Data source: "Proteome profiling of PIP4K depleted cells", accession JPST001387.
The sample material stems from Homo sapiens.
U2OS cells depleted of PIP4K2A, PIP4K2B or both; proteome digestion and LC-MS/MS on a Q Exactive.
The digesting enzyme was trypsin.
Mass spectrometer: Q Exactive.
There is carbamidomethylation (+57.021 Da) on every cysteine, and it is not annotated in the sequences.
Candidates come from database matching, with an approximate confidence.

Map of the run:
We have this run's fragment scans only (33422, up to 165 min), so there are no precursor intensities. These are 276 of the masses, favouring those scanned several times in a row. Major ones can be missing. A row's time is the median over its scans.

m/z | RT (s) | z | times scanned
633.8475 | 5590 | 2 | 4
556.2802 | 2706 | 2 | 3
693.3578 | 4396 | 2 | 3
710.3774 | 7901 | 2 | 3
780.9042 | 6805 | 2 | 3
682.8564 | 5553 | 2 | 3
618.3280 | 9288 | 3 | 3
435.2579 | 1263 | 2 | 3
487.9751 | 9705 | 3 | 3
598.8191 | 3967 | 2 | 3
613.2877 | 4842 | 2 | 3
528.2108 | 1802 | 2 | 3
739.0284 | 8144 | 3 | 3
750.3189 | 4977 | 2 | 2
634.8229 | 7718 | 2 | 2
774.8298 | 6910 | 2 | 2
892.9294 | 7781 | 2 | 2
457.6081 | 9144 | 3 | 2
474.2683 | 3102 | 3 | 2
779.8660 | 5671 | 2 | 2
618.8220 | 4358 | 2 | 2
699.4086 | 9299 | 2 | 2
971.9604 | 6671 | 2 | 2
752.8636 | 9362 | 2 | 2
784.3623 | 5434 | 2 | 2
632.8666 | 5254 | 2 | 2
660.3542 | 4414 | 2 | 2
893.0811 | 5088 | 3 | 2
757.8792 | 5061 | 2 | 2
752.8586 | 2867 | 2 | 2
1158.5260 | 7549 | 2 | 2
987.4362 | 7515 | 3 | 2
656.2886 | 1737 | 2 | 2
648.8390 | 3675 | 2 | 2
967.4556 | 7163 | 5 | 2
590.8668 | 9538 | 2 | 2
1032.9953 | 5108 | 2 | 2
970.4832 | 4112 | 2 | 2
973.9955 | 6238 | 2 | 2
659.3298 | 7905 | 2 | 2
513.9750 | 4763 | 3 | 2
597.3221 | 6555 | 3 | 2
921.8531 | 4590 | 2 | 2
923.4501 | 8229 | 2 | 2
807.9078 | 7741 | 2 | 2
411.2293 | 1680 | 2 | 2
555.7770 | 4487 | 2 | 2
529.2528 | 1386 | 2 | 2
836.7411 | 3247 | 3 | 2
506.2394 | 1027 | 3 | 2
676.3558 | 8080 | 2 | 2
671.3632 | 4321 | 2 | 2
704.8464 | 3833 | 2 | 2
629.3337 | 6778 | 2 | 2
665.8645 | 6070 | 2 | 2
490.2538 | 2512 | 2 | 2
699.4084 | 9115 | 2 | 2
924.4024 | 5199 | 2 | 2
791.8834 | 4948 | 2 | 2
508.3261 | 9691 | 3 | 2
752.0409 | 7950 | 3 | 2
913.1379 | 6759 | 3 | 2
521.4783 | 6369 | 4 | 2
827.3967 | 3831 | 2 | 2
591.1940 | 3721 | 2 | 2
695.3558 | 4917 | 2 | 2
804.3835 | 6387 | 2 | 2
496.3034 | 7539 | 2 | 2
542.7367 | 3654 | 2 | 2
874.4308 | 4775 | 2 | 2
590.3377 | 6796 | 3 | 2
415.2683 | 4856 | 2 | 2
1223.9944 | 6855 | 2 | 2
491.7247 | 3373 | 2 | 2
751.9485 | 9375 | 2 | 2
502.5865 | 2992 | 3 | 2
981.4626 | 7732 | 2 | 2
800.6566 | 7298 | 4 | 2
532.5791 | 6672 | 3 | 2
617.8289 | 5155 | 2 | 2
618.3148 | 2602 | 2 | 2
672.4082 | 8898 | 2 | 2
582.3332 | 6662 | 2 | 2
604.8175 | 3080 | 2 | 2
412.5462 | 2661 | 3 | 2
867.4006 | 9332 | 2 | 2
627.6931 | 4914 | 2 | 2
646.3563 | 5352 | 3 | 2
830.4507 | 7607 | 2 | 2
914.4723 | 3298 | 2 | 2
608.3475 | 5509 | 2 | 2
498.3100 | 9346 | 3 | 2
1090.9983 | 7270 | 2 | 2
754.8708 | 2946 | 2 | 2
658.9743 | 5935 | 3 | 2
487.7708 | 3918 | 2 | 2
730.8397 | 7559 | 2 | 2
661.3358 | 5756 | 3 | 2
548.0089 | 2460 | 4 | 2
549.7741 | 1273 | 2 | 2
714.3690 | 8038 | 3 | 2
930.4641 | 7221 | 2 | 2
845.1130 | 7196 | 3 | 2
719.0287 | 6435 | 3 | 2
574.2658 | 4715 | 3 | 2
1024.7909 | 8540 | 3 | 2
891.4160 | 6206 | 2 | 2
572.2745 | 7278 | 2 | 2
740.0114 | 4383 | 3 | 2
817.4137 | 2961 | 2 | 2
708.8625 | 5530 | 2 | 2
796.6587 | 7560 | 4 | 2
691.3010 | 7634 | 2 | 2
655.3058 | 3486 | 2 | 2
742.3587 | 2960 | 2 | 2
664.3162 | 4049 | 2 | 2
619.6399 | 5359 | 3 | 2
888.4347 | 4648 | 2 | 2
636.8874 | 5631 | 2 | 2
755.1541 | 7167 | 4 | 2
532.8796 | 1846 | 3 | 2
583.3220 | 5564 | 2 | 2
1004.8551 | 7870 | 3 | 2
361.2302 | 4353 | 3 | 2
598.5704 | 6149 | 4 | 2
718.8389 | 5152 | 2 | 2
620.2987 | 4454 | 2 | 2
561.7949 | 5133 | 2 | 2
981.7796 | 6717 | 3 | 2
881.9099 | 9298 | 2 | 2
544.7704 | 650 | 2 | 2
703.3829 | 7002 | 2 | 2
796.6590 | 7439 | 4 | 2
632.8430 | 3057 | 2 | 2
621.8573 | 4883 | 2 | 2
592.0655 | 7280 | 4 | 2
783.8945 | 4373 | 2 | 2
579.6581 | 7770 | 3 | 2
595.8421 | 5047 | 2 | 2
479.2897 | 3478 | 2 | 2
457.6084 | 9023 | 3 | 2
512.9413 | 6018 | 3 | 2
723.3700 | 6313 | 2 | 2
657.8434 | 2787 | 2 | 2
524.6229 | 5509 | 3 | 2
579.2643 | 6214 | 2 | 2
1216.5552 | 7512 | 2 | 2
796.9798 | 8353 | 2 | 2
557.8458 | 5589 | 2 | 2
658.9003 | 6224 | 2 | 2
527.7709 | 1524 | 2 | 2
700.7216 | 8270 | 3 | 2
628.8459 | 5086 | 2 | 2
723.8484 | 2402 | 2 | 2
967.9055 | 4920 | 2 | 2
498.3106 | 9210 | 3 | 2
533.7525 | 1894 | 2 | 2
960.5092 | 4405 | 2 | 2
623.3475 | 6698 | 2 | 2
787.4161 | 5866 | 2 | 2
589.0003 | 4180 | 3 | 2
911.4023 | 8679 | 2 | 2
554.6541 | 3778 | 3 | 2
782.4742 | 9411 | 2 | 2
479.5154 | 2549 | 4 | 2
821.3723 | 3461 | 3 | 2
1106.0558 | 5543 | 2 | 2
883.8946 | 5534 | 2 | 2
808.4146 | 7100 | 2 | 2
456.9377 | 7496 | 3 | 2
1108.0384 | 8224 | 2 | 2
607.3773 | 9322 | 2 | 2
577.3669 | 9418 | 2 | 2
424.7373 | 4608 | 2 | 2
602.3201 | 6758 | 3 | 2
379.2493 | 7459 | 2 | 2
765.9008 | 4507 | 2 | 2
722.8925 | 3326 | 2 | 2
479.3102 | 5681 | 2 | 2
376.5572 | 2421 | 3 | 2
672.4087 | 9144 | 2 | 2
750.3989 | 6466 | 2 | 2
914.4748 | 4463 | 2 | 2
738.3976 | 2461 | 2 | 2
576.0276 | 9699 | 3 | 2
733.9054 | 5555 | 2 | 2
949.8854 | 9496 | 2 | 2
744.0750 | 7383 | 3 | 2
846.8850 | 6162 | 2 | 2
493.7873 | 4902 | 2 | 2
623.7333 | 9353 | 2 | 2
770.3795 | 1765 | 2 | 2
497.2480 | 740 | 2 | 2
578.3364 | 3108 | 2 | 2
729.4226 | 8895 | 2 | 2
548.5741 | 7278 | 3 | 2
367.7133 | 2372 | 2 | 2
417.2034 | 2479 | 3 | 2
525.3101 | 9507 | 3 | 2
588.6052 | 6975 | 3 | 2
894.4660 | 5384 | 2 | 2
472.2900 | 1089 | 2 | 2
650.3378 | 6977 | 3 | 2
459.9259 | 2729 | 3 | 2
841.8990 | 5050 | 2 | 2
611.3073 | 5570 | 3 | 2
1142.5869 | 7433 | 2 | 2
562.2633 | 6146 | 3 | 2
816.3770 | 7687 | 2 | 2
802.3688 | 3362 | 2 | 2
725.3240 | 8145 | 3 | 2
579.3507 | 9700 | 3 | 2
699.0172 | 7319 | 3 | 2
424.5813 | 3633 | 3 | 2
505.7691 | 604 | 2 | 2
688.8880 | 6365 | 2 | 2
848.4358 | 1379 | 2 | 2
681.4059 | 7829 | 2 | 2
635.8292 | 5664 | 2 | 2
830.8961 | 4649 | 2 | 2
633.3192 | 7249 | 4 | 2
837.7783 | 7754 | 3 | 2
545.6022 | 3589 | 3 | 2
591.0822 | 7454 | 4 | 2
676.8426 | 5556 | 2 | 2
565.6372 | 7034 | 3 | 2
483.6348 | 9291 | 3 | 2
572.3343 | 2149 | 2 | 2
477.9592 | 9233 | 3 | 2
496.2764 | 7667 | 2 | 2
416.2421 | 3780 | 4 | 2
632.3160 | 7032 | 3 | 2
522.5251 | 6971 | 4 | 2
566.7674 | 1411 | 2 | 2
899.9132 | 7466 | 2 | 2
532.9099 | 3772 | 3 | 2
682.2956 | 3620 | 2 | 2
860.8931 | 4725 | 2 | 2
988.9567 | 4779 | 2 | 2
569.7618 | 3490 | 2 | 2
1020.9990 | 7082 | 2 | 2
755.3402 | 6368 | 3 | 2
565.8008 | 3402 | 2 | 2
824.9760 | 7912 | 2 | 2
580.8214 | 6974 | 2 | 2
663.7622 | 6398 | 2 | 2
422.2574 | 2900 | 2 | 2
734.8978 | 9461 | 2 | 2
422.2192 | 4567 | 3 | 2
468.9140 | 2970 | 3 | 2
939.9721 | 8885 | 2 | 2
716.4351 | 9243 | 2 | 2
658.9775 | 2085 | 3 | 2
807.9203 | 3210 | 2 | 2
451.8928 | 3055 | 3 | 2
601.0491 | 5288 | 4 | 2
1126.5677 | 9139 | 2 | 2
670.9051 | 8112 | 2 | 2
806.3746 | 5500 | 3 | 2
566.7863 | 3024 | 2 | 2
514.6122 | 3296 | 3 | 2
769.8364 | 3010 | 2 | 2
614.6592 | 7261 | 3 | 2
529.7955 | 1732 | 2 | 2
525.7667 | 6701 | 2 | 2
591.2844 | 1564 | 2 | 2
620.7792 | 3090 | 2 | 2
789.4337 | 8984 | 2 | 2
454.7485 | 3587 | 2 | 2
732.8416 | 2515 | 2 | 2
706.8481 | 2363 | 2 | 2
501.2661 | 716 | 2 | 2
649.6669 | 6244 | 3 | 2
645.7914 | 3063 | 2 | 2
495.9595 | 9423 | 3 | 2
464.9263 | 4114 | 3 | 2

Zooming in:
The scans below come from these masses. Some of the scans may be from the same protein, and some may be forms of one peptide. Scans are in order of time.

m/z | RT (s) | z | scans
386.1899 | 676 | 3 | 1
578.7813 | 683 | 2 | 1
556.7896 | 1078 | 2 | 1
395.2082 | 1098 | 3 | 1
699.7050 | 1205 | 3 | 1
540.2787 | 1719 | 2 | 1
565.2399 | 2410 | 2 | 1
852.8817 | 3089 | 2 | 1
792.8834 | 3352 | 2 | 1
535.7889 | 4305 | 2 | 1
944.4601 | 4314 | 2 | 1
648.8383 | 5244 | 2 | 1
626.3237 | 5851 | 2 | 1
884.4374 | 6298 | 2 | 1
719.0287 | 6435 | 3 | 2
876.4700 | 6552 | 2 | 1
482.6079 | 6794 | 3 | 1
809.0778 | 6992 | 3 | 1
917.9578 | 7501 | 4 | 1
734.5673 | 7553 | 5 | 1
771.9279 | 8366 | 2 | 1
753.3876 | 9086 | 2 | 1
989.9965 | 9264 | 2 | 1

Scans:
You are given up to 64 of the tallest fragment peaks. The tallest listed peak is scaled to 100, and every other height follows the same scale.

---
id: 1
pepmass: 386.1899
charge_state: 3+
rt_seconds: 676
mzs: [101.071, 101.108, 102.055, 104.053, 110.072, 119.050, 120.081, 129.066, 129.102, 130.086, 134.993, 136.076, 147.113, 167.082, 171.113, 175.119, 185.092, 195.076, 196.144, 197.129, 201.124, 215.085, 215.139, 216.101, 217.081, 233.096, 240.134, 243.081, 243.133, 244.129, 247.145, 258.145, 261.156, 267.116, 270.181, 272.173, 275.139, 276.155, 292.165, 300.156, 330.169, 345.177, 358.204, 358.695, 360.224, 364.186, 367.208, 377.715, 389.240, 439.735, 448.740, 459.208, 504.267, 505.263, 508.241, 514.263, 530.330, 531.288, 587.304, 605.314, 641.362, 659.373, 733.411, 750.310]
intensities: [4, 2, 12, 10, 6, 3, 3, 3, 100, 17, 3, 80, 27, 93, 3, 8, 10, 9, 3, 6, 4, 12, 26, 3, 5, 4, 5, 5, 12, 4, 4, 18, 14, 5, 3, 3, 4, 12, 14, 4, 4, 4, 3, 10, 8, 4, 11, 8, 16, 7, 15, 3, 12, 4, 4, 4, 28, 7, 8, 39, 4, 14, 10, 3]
Peptide: EMYKTDLEK 0.99
Annotation:
101.108	Imm-K
102.055	a1
104.053	Imm-M
129.102	y1-H2O
130.086	y1-NH3
136.076	Imm-Y
147.113	y1
215.139	int LE-CO
217.081	int TD
233.096	a2
243.081	b2-H2O
243.133	int LE
258.145	y2-H2O
276.155	y2
292.165	int YK
330.169	int TDL
345.177	int KTD
358.204	y6-H2O^2
358.695	y6-NH3^2
367.208	y6^2
389.240	y3
439.735	y7-H2O^2
448.740	y7^2
459.208	int TDLE
504.267	y4
508.241	int YKTD
514.263	y8^2
587.304	y5-H2O
605.314	y5
733.411	y6
750.310	b6-H2O

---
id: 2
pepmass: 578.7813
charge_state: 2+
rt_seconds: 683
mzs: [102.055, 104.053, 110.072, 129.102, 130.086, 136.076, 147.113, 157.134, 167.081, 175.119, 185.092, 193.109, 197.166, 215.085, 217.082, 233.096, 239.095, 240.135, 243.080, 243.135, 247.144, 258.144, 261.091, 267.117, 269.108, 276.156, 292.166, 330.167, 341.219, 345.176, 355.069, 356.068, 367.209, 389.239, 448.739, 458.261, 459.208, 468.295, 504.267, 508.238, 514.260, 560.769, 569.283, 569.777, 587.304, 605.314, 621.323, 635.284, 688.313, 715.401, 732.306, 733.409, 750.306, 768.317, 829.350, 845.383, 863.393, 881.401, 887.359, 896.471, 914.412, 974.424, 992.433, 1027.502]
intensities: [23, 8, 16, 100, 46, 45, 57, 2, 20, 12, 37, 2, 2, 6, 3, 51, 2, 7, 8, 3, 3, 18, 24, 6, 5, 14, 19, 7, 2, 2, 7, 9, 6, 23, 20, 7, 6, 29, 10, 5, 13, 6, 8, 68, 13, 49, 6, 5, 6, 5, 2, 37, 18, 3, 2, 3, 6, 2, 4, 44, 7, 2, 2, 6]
Same neutral mass as scan 1, at another charge and at about the same time. The peaks in common include that scan's y2, y3, y4, y5, y6, y6^2, y7^2 and y8^2.
Peptide: EMYKTDLEK 0.99
Annotation:
102.055	a1
104.053	Imm-M
129.102	y1-H2O
130.086	y1-NH3
136.076	Imm-Y
147.113	y1
217.082	int TD
233.096	a2
243.080	b2-H2O
243.135	int LE
258.144	y2-H2O
261.091	b2
276.156	y2
292.166	int YK
330.167	int TDL
345.176	int KTD
367.209	y6^2
389.239	y3
448.739	y7^2
458.261	int KTDL
459.208	int TDLE
504.267	y4
508.238	int YKTD
514.260	y8^2
569.777	precursor-H2O^2
587.304	y5-H2O
605.314	y5
635.284	b5-H2O
715.401	y6-H2O
733.409	y6
750.306	b6-H2O
768.317	b6
863.393	b7-H2O
881.401	b7
896.471	y7
992.433	b8-H2O

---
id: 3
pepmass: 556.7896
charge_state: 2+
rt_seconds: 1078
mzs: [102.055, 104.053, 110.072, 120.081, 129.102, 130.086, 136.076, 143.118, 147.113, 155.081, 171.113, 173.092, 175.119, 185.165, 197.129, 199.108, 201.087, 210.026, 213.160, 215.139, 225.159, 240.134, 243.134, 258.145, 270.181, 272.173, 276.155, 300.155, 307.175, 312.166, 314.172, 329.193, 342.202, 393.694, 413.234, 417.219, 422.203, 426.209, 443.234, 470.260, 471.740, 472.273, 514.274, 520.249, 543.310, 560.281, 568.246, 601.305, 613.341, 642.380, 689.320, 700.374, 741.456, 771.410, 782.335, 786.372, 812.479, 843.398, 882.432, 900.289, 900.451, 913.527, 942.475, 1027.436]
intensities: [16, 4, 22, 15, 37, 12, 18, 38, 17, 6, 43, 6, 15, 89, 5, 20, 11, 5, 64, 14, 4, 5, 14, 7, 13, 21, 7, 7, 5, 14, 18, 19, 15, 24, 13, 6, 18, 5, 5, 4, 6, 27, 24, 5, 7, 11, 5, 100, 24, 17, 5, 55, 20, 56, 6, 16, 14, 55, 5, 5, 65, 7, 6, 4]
Peptide: GLVGPEFHEK 0.99
Annotation:
102.055	Imm-E
110.072	Imm-H
120.081	Imm-F
129.102	y1-H2O
130.086	y1-NH3
143.118	a2
147.113	y1
171.113	b2
258.145	y2-H2O
270.181	b3
276.155	y2
393.694	y6^2
422.203	y7^2
471.740	y8^2
560.281	y4
689.320	y5
700.374	b7
786.372	y6
843.398	y7
942.475	y8

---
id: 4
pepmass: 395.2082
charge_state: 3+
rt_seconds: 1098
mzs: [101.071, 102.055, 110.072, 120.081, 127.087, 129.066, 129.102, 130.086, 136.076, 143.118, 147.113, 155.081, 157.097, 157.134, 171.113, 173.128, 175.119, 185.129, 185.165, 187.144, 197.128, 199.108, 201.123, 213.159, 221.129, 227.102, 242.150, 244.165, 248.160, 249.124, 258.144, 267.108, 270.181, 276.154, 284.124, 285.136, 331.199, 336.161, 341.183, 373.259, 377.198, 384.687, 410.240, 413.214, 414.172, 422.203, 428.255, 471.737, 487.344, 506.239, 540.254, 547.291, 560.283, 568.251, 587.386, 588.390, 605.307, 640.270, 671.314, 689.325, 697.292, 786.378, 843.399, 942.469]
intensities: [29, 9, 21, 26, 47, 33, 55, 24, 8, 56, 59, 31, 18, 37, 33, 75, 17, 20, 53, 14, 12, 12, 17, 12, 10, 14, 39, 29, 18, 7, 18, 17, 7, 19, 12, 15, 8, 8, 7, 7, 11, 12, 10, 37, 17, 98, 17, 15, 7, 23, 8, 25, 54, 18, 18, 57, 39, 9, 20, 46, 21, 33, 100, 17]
Against scan 3, this peptide measures about 71.04 Da heavier. Recurring here: scan 3's y2, y4, y5, y6, y7, y7^2, y8 and y8^2. Moved by the same mass: that scan's b2 to 242.150 (b3 here).
Peptide: AGLVGPEFHEK 0.99
Annotation:
101.071	a2
102.055	Imm-E
110.072	Imm-H
120.081	Imm-F
127.087	int GP-CO
129.066	b2
129.102	y1-H2O
130.086	y1-NH3
143.118	int GL-CO
147.113	y1
155.081	int GP
157.097	int VG
171.113	int GL
185.165	int LV-CO
199.108	int PE-CO
213.159	int LV
227.102	int PE
242.150	b3
258.144	y2-H2O
267.108	int HE
270.181	int GLV
276.154	y2
284.124	int GPE
285.136	int FH
336.161	y5-H2O^2
384.687	y6-H2O^2
413.214	y3
422.203	y7^2
471.737	y8^2
560.283	y4
640.270	int PEFHE
671.314	y5-H2O
689.325	y5
786.378	y6
843.399	y7
942.469	y8

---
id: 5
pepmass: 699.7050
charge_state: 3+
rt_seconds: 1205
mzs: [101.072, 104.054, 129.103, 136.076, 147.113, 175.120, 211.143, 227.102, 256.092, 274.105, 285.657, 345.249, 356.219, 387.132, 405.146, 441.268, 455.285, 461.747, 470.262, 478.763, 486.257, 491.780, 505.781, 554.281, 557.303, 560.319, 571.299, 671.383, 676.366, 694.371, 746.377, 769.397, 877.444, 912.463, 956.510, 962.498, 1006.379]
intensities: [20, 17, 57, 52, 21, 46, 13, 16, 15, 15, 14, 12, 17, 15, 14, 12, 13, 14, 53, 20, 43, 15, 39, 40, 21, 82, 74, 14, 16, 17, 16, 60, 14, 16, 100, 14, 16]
Peptide: RRQEQIQAMPLADSQAVR 0.99
Annotation:
101.072	Imm-Q
104.054	Imm-M
175.120	y1
211.143	int PL
256.092	int ADS-H2O
274.105	int ADS
285.657	b4^2
441.268	b3
461.747	b7-NH3^2
470.262	b7^2
478.763	y9^2
505.781	b8^2
560.319	y5
571.299	b9^2
676.366	b11^2
746.377	y7
769.397	b13^2
912.463	b16^2
956.510	y9
962.498	y17-NH3^2

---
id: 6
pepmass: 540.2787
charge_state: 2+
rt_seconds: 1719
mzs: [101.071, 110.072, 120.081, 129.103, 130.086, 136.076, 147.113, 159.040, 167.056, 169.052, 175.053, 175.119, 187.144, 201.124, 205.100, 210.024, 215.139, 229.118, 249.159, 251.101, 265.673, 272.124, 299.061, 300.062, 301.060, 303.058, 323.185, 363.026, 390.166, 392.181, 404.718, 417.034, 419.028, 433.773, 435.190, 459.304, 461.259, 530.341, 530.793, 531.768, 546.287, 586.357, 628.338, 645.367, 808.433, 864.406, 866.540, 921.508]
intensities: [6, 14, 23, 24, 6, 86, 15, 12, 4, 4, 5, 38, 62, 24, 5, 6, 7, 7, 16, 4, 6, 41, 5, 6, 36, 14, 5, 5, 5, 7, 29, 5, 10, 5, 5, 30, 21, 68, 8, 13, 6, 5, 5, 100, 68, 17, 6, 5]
Peptide: [+43.0058]-DLYDAGVKR 0.85
Annotation:
136.076	Imm-Y
159.040	b1
175.119	y1
265.673	y5^2
272.124	b2
323.185	y6^2
392.181	int LYD
404.718	y7^2
435.190	b3
459.304	y4
461.259	y8^2
530.341	y5
531.768	precursor-NH3^2
628.338	y6-NH3
645.367	y6
808.433	y7
921.508	y8

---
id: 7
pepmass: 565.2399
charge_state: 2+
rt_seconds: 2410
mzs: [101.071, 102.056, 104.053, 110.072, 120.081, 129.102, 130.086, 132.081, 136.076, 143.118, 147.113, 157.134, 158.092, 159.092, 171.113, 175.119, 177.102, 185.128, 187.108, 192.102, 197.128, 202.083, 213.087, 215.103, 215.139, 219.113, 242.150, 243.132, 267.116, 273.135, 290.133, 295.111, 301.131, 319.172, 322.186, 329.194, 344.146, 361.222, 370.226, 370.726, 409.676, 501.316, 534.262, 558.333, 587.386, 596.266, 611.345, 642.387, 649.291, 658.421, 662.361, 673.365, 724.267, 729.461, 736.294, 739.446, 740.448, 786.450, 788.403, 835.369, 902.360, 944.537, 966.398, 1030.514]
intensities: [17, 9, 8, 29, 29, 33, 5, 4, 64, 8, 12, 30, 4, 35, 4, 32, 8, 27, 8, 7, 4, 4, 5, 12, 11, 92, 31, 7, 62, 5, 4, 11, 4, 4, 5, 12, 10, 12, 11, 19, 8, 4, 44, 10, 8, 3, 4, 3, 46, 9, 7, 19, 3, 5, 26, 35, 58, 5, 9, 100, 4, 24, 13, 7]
Peptide: YMWDSQSGR 0.99
Annotation:
101.071	Imm-Q
104.053	Imm-M
136.076	Imm-Y
158.092	y1-NH3
159.092	Imm-W
175.119	y1
267.116	a2
295.111	b2
319.172	y3
409.676	y7-NH3^2
534.262	y5
649.291	y6
835.369	y7

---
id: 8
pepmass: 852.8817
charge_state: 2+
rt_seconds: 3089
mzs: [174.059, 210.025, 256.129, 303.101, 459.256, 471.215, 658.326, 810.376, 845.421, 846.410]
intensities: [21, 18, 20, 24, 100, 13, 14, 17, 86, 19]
Peptide: [+42.0106]-MESPASSQPASMPQSK 0.90
Annotation:
174.059	b1
256.129	int SPA
303.101	b2
459.256	y4
658.326	y13^2
845.421	y8

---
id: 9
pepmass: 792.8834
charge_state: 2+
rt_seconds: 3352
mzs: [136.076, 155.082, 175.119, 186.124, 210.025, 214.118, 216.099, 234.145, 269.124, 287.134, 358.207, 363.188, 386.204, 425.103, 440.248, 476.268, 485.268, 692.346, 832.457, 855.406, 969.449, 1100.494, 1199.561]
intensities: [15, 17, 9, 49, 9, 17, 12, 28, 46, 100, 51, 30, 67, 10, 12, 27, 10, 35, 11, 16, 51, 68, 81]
Peptide: ATNVVMNYSEIESK 0.99
Annotation:
136.076	Imm-Y
155.082	b2-H2O
186.124	int NV-CO
214.118	int NV
216.099	int TN
234.145	y2
269.124	b3-H2O
287.134	b3
358.207	a4
363.188	y3
386.204	b4
476.268	y4
485.268	b5
692.346	y6
855.406	y7
969.449	y8
1100.494	y9
1199.561	y10

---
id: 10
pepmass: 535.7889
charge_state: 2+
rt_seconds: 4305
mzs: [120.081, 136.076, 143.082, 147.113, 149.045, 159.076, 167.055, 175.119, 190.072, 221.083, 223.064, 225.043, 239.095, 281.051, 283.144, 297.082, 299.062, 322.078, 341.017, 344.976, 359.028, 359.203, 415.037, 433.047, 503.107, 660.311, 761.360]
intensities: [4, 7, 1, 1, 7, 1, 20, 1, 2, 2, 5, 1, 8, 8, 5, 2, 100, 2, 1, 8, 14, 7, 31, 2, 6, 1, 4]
Peptide: unknown

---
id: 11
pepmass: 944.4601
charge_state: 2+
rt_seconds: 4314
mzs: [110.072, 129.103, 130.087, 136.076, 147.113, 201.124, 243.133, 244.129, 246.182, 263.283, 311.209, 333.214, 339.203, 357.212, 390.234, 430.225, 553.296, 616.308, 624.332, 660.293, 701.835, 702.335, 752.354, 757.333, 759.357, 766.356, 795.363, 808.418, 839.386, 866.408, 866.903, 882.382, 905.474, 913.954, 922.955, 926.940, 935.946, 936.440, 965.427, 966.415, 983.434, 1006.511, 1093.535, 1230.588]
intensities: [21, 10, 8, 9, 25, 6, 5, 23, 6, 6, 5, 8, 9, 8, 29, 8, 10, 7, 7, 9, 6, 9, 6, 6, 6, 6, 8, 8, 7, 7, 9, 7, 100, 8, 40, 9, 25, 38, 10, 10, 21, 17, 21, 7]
Peptide: [+43.0058]-LSLEGDHSTPPSAYGSVK 0.85
Annotation:
110.072	Imm-H
129.103	a1
130.087	y1-NH3
136.076	Imm-Y
147.113	y1
201.124	int SL
243.133	int LE
244.129	b2
246.182	y2
333.214	y3
339.203	b3-H2O
357.212	b3
390.234	y4
553.296	y5
624.332	y6
701.835	y14^2
702.335	y14^2 M+1
766.356	y15^2
795.363	b7
808.418	y8
866.408	y17^2
866.903	y17^2 M+1
882.382	b8
905.474	y9
935.946	precursor-NH3^2
936.440	precursor-NH3^2 M+1
965.427	b9-H2O
983.434	b9
1006.511	y10
1093.535	y11
1230.588	y12

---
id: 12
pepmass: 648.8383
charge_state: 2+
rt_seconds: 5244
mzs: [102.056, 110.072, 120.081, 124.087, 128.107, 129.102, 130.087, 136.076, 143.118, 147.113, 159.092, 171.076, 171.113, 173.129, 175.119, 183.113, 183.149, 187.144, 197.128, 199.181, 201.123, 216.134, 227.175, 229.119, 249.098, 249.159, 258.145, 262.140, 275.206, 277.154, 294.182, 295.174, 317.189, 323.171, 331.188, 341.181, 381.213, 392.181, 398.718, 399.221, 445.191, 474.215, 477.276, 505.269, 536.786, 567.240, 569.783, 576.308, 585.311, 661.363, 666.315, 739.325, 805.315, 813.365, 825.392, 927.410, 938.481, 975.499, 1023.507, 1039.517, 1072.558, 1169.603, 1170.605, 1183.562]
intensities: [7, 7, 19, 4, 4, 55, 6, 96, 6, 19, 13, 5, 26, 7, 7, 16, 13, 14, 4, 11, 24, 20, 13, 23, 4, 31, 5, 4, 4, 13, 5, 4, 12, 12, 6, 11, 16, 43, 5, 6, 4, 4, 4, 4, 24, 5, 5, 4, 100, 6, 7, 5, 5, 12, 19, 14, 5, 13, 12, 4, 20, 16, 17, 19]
Peptide: IGSTIDDTISKF 0.95
Annotation:
120.081	Imm-F
143.118	a2
171.113	b2
258.145	b3
277.154	y2-NH3
294.182	y2
341.181	b4-H2O
381.213	y3
477.276	y4-NH3
825.392	y7
938.481	y8
1039.517	y9

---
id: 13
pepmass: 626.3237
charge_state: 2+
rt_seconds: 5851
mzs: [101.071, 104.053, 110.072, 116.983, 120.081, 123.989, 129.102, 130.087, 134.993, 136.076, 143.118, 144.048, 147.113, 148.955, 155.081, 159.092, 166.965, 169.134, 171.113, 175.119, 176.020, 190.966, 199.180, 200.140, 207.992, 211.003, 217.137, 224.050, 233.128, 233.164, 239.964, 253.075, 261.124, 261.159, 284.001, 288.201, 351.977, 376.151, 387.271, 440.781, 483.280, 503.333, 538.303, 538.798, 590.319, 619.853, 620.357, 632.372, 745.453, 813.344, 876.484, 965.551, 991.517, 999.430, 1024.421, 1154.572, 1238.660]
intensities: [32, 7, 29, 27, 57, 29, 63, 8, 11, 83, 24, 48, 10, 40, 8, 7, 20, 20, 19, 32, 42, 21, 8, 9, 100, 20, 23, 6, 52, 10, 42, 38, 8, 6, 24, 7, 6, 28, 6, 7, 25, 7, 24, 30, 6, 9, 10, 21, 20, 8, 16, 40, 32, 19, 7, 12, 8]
Peptide: PYDMLESIRK 0.99
Annotation:
104.053	Imm-M
129.102	y1-H2O
130.087	y1-NH3
136.076	Imm-Y
147.113	y1
233.128	a2
261.124	b2
376.151	b3
503.333	y4
632.372	y5
745.453	y6
876.484	y7
991.517	y8
1154.572	y9

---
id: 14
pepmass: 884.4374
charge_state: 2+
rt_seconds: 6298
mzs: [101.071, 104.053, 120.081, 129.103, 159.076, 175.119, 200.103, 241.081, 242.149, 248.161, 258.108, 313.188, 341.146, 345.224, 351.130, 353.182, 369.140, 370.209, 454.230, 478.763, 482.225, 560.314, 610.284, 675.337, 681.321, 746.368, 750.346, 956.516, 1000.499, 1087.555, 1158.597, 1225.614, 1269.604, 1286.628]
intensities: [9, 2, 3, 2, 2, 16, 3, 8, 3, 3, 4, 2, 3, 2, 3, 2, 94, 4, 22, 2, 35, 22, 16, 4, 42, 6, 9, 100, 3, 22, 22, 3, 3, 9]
Relative to scan 5, the neutral mass is about 329.23 Da lighter. Shared peaks include scan 5's y1, y5, y9 and y9^2.
Peptide: [-17.0265]-QEQIQAMPLADSQAVR 0.99
Annotation:
101.071	Imm-Q
104.053	Imm-M
175.119	y1
200.103	int QA
241.081	b2
242.149	int QI
258.108	int EQ
313.188	int IQA
341.146	a3
345.224	y3
351.130	b3-H2O
369.140	b3
370.209	int QIQ
454.230	a4
478.763	y9^2
482.225	b4
560.314	y5
610.284	b5
675.337	y6
681.321	b6
956.516	y9
1087.555	y10
1158.597	y11

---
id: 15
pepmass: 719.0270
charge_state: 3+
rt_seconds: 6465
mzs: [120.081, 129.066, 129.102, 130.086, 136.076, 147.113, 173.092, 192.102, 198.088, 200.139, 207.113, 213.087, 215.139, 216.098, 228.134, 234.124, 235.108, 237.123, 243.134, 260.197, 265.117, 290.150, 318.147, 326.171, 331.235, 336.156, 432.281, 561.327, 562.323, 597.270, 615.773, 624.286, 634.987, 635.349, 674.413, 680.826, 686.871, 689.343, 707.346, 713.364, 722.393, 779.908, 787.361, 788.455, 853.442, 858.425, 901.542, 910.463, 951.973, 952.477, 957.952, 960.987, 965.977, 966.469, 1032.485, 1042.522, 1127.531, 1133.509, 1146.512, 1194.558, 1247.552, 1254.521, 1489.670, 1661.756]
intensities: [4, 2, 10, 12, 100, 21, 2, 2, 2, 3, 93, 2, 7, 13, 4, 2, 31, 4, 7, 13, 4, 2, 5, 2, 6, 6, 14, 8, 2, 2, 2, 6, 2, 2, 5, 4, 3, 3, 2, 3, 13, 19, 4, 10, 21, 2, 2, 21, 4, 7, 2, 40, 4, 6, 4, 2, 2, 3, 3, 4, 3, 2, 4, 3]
Peptide: AYTNFDAERDALNIETAIK 0.99
Annotation:
120.081	Imm-F
129.102	y1-H2O
130.086	y1-NH3
136.076	Imm-Y
147.113	y1
173.092	int TA
198.088	int TN-H2O
200.139	int LN-CO
207.113	a2
215.139	int IE-CO
216.098	int TN
228.134	int LN
235.108	b2
237.123	int YT-CO
243.134	int IE
260.197	y2
265.117	int YT
318.147	b3-H2O
331.235	y3
336.156	b3
432.281	y4
561.327	y5
597.270	b5
674.413	y6
686.871	y12^2
722.393	y13^2
779.908	y14^2
788.455	y7
853.442	y15^2
901.542	y8
910.463	y16^2
951.973	y17-H2O^2
952.477	y17-NH3^2
960.987	y17^2
1042.522	y18^2

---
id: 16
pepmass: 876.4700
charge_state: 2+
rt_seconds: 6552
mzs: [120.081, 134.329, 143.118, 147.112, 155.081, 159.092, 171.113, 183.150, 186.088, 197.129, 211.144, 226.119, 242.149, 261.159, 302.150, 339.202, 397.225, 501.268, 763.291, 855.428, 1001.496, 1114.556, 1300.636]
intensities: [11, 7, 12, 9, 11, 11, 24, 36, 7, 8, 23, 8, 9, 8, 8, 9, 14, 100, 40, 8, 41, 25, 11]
Peptide: GIAPIWISGENIPQEK 0.99
Annotation:
143.118	a2
147.112	y1
159.092	Imm-W
171.113	b2
183.150	int PI-CO
211.144	int PI
226.119	int PQ
242.149	b3
339.202	b4
397.225	int PIW
501.268	y4
1001.496	y9
1114.556	y10
1300.636	y11

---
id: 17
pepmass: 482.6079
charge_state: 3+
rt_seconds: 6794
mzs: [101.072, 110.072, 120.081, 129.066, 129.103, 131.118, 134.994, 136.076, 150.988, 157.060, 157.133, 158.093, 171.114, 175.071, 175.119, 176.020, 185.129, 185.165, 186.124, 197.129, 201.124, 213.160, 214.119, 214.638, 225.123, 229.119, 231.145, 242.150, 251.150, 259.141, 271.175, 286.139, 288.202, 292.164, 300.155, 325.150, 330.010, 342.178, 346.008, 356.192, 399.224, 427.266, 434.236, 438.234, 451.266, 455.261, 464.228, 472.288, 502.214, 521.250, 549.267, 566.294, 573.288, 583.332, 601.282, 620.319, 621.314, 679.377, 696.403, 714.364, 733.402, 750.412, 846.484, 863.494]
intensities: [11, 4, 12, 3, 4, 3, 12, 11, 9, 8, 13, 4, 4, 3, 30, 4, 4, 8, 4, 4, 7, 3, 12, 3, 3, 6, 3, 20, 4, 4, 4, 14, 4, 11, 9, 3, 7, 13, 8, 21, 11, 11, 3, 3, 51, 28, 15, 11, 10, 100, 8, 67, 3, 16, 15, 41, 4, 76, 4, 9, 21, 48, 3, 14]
Peptide: LQNVQIALDYLR 0.99
Annotation:
101.072	Imm-Q
136.076	Imm-Y
157.133	int IA-CO
158.093	y1-NH3
175.119	y1
185.129	int IA
186.124	int NV-CO
201.124	int LD-CO
214.119	int NV
225.123	b2-NH3
229.119	int LD
242.150	b2
271.175	y2-NH3
288.202	y2
300.155	int ALD
342.178	int QNV
356.192	b3
427.266	a4
434.236	y3-NH3
438.234	b4-NH3
451.266	y3
455.261	b4
549.267	y4-NH3
566.294	y4
679.377	y5
696.403	b6
750.412	y6
863.494	y7
Probably mixed in: SDIGEVILVGGMTR/3 at m/z 482.93, with y4 464.228, b5 502.214, y5 521.250, b6 601.282, y6 620.319, b7 714.364, y7 733.402, y8 846.484

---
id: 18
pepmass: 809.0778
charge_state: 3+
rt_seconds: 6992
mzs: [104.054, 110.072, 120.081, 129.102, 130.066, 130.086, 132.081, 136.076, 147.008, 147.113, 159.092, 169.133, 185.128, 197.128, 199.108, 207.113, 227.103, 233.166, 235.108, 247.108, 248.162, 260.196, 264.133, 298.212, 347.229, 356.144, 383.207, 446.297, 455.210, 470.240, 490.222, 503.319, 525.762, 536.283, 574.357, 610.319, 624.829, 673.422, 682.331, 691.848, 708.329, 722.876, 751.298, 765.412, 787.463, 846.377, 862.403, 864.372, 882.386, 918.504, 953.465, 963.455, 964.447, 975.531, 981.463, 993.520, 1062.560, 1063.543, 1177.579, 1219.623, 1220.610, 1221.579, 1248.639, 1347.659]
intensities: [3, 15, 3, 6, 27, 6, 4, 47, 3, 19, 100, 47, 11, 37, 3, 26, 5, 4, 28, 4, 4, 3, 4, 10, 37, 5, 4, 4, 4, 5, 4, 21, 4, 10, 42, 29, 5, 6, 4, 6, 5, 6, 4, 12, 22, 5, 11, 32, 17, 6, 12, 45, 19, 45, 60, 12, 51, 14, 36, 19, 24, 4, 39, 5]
Peptide: VLGEHGDSSVPVWSGMNVAGVSLK 0.99
Annotation:
104.054	Imm-M
110.072	Imm-H
129.102	y1-H2O
130.086	y1-NH3
147.113	y1
159.092	Imm-W
169.133	int VP-CO
197.128	int VP
260.196	y2
347.229	y3
383.207	int PVW
446.297	y4
470.240	int PVWS
503.319	y5
536.283	b5
574.357	y6
624.829	y12^2
673.422	y7
682.331	b13^2
708.329	b7
722.876	y14^2
787.463	y8
864.372	b9-H2O
882.386	b9
918.504	y9
953.465	a10
963.455	b10-H2O
975.531	y10
981.463	b10
1062.560	y11
1177.579	b12
1248.639	y12

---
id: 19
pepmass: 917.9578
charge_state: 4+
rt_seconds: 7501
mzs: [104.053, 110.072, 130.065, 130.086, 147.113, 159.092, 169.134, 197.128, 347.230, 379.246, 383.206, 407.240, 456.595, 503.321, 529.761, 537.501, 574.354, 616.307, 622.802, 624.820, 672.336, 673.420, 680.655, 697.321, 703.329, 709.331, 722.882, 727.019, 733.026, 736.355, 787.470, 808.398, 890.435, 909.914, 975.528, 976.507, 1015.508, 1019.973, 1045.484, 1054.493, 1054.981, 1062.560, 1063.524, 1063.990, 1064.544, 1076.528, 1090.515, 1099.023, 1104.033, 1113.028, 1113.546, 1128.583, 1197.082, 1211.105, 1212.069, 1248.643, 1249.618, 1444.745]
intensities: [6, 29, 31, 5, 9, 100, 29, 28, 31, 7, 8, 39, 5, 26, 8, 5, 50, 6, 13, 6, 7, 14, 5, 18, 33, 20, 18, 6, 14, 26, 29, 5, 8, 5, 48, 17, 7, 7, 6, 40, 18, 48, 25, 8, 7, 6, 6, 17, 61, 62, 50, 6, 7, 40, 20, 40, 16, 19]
Relative to scan 18, this peptide measures about 1243.59 Da heavier. The peaks in common include scan 18's y6, y7, y8, y10, y11, y12, y12^2 and y14^2.
Peptide: LGVHPLSCHGWVLGEHGDSSVPVWSGMNVAGVSLK 0.99
Annotation:
104.053	Imm-M
110.072	Imm-H
130.086	y1-NH3
147.113	y1
159.092	Imm-W
169.134	int VP-CO
197.128	int VP
347.230	y3
379.246	a4
383.206	int PVW
407.240	b4
503.321	y5
529.761	b10^2
574.354	y6
616.307	y12-NH3^2
622.802	b11^2
624.820	y12^2
672.336	b12^2
673.420	y7
709.331	b20^3
722.882	y14^2
787.470	y8
890.435	b16^2
975.528	y10
1019.973	b19^2
1054.493	b20-H2O^2
1062.560	y11
1104.033	b21-H2O^2
1113.028	b21^2
1211.105	b23^2
1248.643	y12
1444.745	y14

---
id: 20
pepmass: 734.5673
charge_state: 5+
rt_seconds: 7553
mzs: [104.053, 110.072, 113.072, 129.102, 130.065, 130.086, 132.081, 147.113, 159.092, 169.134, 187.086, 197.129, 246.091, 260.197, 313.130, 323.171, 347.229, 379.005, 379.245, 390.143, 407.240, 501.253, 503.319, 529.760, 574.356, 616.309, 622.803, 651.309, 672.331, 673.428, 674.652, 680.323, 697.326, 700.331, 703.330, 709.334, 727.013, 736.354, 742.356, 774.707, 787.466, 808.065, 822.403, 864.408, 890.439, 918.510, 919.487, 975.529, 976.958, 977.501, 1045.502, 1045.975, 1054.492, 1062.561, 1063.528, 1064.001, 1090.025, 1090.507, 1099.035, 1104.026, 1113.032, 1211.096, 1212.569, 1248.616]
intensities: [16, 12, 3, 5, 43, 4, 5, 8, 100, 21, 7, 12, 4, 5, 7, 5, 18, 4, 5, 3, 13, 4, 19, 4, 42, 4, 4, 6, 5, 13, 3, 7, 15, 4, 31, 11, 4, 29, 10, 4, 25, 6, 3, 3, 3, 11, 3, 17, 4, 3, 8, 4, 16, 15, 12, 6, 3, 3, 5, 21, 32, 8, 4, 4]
Same neutral mass as scan 19, at another charge. Recurring here: scan 19's y1, y3, y5, y6, y7, y8, y10 and y11.
Peptide: LGVHPLSCHGWVLGEHGDSSVPVWSGMNVAGVSLK 0.99
Annotation:
104.053	Imm-M
110.072	Imm-H
129.102	y1-H2O
130.086	y1-NH3
147.113	y1
159.092	Imm-W
169.134	int VP-CO
197.129	int VP
246.091	int MN
260.197	y2
347.229	y3
379.245	a4
390.143	int SGMN
407.240	b4
501.253	b9^2
503.319	y5
529.760	b10^2
574.356	y6
616.309	y12-NH3^2
622.803	b11^2
651.309	b18^3
672.331	b12^2
673.428	y7
680.323	b19^3
709.334	b20^3
742.356	b21^3
774.707	b22^3
787.466	y8
890.439	b16^2
918.510	y9
975.529	y10
1054.492	b20-H2O^2
1062.561	y11
1104.026	b21-H2O^2
1113.032	b21^2
1211.096	b23^2

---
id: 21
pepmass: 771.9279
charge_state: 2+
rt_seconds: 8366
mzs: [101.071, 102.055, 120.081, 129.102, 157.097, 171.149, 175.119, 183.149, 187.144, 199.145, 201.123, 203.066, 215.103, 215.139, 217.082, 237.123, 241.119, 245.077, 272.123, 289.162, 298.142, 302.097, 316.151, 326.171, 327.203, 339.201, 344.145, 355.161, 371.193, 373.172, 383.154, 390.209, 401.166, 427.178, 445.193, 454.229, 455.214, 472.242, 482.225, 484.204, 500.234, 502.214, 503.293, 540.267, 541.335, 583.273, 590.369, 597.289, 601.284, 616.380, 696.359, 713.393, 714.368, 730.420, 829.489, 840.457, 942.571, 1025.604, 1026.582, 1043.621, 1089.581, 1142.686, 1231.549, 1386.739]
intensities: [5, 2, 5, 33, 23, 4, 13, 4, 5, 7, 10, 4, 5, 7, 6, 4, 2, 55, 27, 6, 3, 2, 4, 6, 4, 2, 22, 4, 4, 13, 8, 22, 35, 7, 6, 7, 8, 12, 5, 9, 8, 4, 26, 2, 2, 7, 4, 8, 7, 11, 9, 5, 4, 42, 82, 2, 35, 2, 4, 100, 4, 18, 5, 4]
Peptide: GVDEVTIVNILTNR 0.99
Annotation:
102.055	Imm-E
129.102	a2
157.097	b2
175.119	y1
187.144	int TI-CO
201.123	int VT
215.103	int VD
215.139	int TI
217.082	int DE-CO
245.077	int DE
272.123	b3
289.162	y2
327.203	int IVN
344.145	int VDE
373.172	a4
383.154	b4-H2O
390.209	y3
401.166	b4
445.193	int DEVT
472.242	a5
482.225	b5-H2O
500.234	b5
503.293	y4
583.273	b6-H2O
601.284	b6
616.380	y5
696.359	b7-H2O
713.393	y6-NH3
714.368	b7
730.420	y6
829.489	y7
942.571	y8
1025.604	y9-H2O
1043.621	y9
1142.686	y10

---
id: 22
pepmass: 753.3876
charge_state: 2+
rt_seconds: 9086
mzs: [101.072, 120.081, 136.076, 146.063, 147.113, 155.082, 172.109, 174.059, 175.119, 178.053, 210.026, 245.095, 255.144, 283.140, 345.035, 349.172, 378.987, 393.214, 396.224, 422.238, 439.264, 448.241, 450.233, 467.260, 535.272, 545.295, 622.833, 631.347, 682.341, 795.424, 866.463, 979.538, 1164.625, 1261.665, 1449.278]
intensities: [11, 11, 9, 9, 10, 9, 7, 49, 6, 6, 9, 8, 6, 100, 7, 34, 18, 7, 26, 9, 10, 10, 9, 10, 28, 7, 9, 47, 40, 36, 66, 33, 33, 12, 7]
Peptide: [+42.0106]-MAPGQLALFSVSDK 0.99
Annotation:
101.072	Imm-Q
120.081	Imm-F
146.063	a1
147.113	y1
155.082	int PG
174.059	b1
245.095	b2
283.140	int PGQ
349.172	y3
396.224	int PGQL
448.241	y4
467.260	int PGQLA
535.272	y5
545.295	y10-H2O^2
622.833	y12-NH3^2
631.347	y12^2
682.341	y6
795.424	y7
866.463	y8
979.538	y9
1164.625	y11

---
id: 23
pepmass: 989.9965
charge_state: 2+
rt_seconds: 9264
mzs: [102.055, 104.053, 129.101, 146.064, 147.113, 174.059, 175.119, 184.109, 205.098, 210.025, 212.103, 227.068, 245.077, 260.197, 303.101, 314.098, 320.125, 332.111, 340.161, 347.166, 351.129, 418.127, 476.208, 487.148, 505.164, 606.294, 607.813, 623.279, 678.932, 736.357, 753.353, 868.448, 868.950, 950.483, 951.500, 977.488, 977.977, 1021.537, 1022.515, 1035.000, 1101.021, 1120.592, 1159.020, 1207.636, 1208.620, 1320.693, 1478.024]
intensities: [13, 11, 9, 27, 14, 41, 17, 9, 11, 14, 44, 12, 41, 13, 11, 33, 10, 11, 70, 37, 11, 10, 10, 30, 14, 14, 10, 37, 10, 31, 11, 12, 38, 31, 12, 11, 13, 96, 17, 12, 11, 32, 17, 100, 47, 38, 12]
Peptide: GFDPNQLSVATLLFEGDR 0.99
Annotation:
102.055	Imm-E
175.119	y1
205.098	b2
320.125	b3
340.161	int PNQ
347.166	y3
476.208	y4
623.279	y5
736.357	y6
950.483	y8
1021.537	y9
1120.592	y10
1207.636	y11
1320.693	y12

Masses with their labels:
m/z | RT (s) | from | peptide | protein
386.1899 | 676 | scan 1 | EMYKTDLEK | ANXA2 (or a close relative)
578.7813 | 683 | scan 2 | EMYKTDLEK | ANXA2 (or a close relative)
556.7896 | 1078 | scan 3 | GLVGPEFHEK | PLEC
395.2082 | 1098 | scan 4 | AGLVGPEFHEK | PLEC
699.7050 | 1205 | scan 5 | RRQEQIQAMPLADSQAVR | PLEC
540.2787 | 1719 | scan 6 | [+43.0058]-DLYDAGVKR | ANXA2 (or a close relative)
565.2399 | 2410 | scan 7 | YMWDSQSGR | MRTO4
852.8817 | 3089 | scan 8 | [+42.0106]-MESPASSQPASMPQSK | MAP2K3
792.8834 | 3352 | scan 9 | ATNVVMNYSEIESK | CLINT1
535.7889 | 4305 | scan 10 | unknown | -
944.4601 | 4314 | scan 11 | [+43.0058]-LSLEGDHSTPPSAYGSVK | ANXA2 (or a close relative)
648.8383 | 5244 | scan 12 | IGSTIDDTISKF | CLINT1
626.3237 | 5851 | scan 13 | PYDMLESIRK | ANXA2 (or a close relative)
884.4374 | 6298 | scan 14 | [-17.0265]-QEQIQAMPLADSQAVR | PLEC
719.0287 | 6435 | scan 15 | AYTNFDAERDALNIETAIK | ANXA2 (or a close relative)
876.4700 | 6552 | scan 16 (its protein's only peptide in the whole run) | GIAPIWISGENIPQEK | PDCD2 (rests on one peptide)
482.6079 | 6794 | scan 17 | LQNVQIALDYLR | PLEC
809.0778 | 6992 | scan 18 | VLGEHGDSSVPVWSGMNVAGVSLK | LDHA
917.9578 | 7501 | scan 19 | LGVHPLSCHGWVLGEHGDSSVPVWSGMNVAGVSLK | LDHA
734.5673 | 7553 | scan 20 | LGVHPLSCHGWVLGEHGDSSVPVWSGMNVAGVSLK | LDHA
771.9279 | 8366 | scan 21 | GVDEVTIVNILTNR | ANXA2
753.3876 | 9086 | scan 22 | [+42.0106]-MAPGQLALFSVSDK | ATIC
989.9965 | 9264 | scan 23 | GFDPNQLSVATLLFEGDR | AGPS

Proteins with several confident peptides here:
- Scans 1, 2, 6, 11, 13, 15 and 21: 6 peptides of Annexin A2 (ANXA2, P07355). These scans cover residues 11-47, 50-63, 149-157, 197-205 and 237-246 of its 339 residues. 5 of the peptides could also come from a close relative.
- Scans 3, 4, 5, 14 and 17: 5 peptides of Plectin (PLEC, Q15149). These scans cover residues 237-248, 1365-1382 and 3221-3231 of its 4684 residues.
- Scans 9 and 12: 2 peptides of Clathrin interactor 1 (CLINT1, Q14677). These scans cover residues 14-27 and 208-219 of its 625 residues.
- Scans 18, 19 and 20: 2 peptides of L-lactate dehydrogenase A chain (LDHA, P00338). These scans cover residues 178-212 of its 332 residues.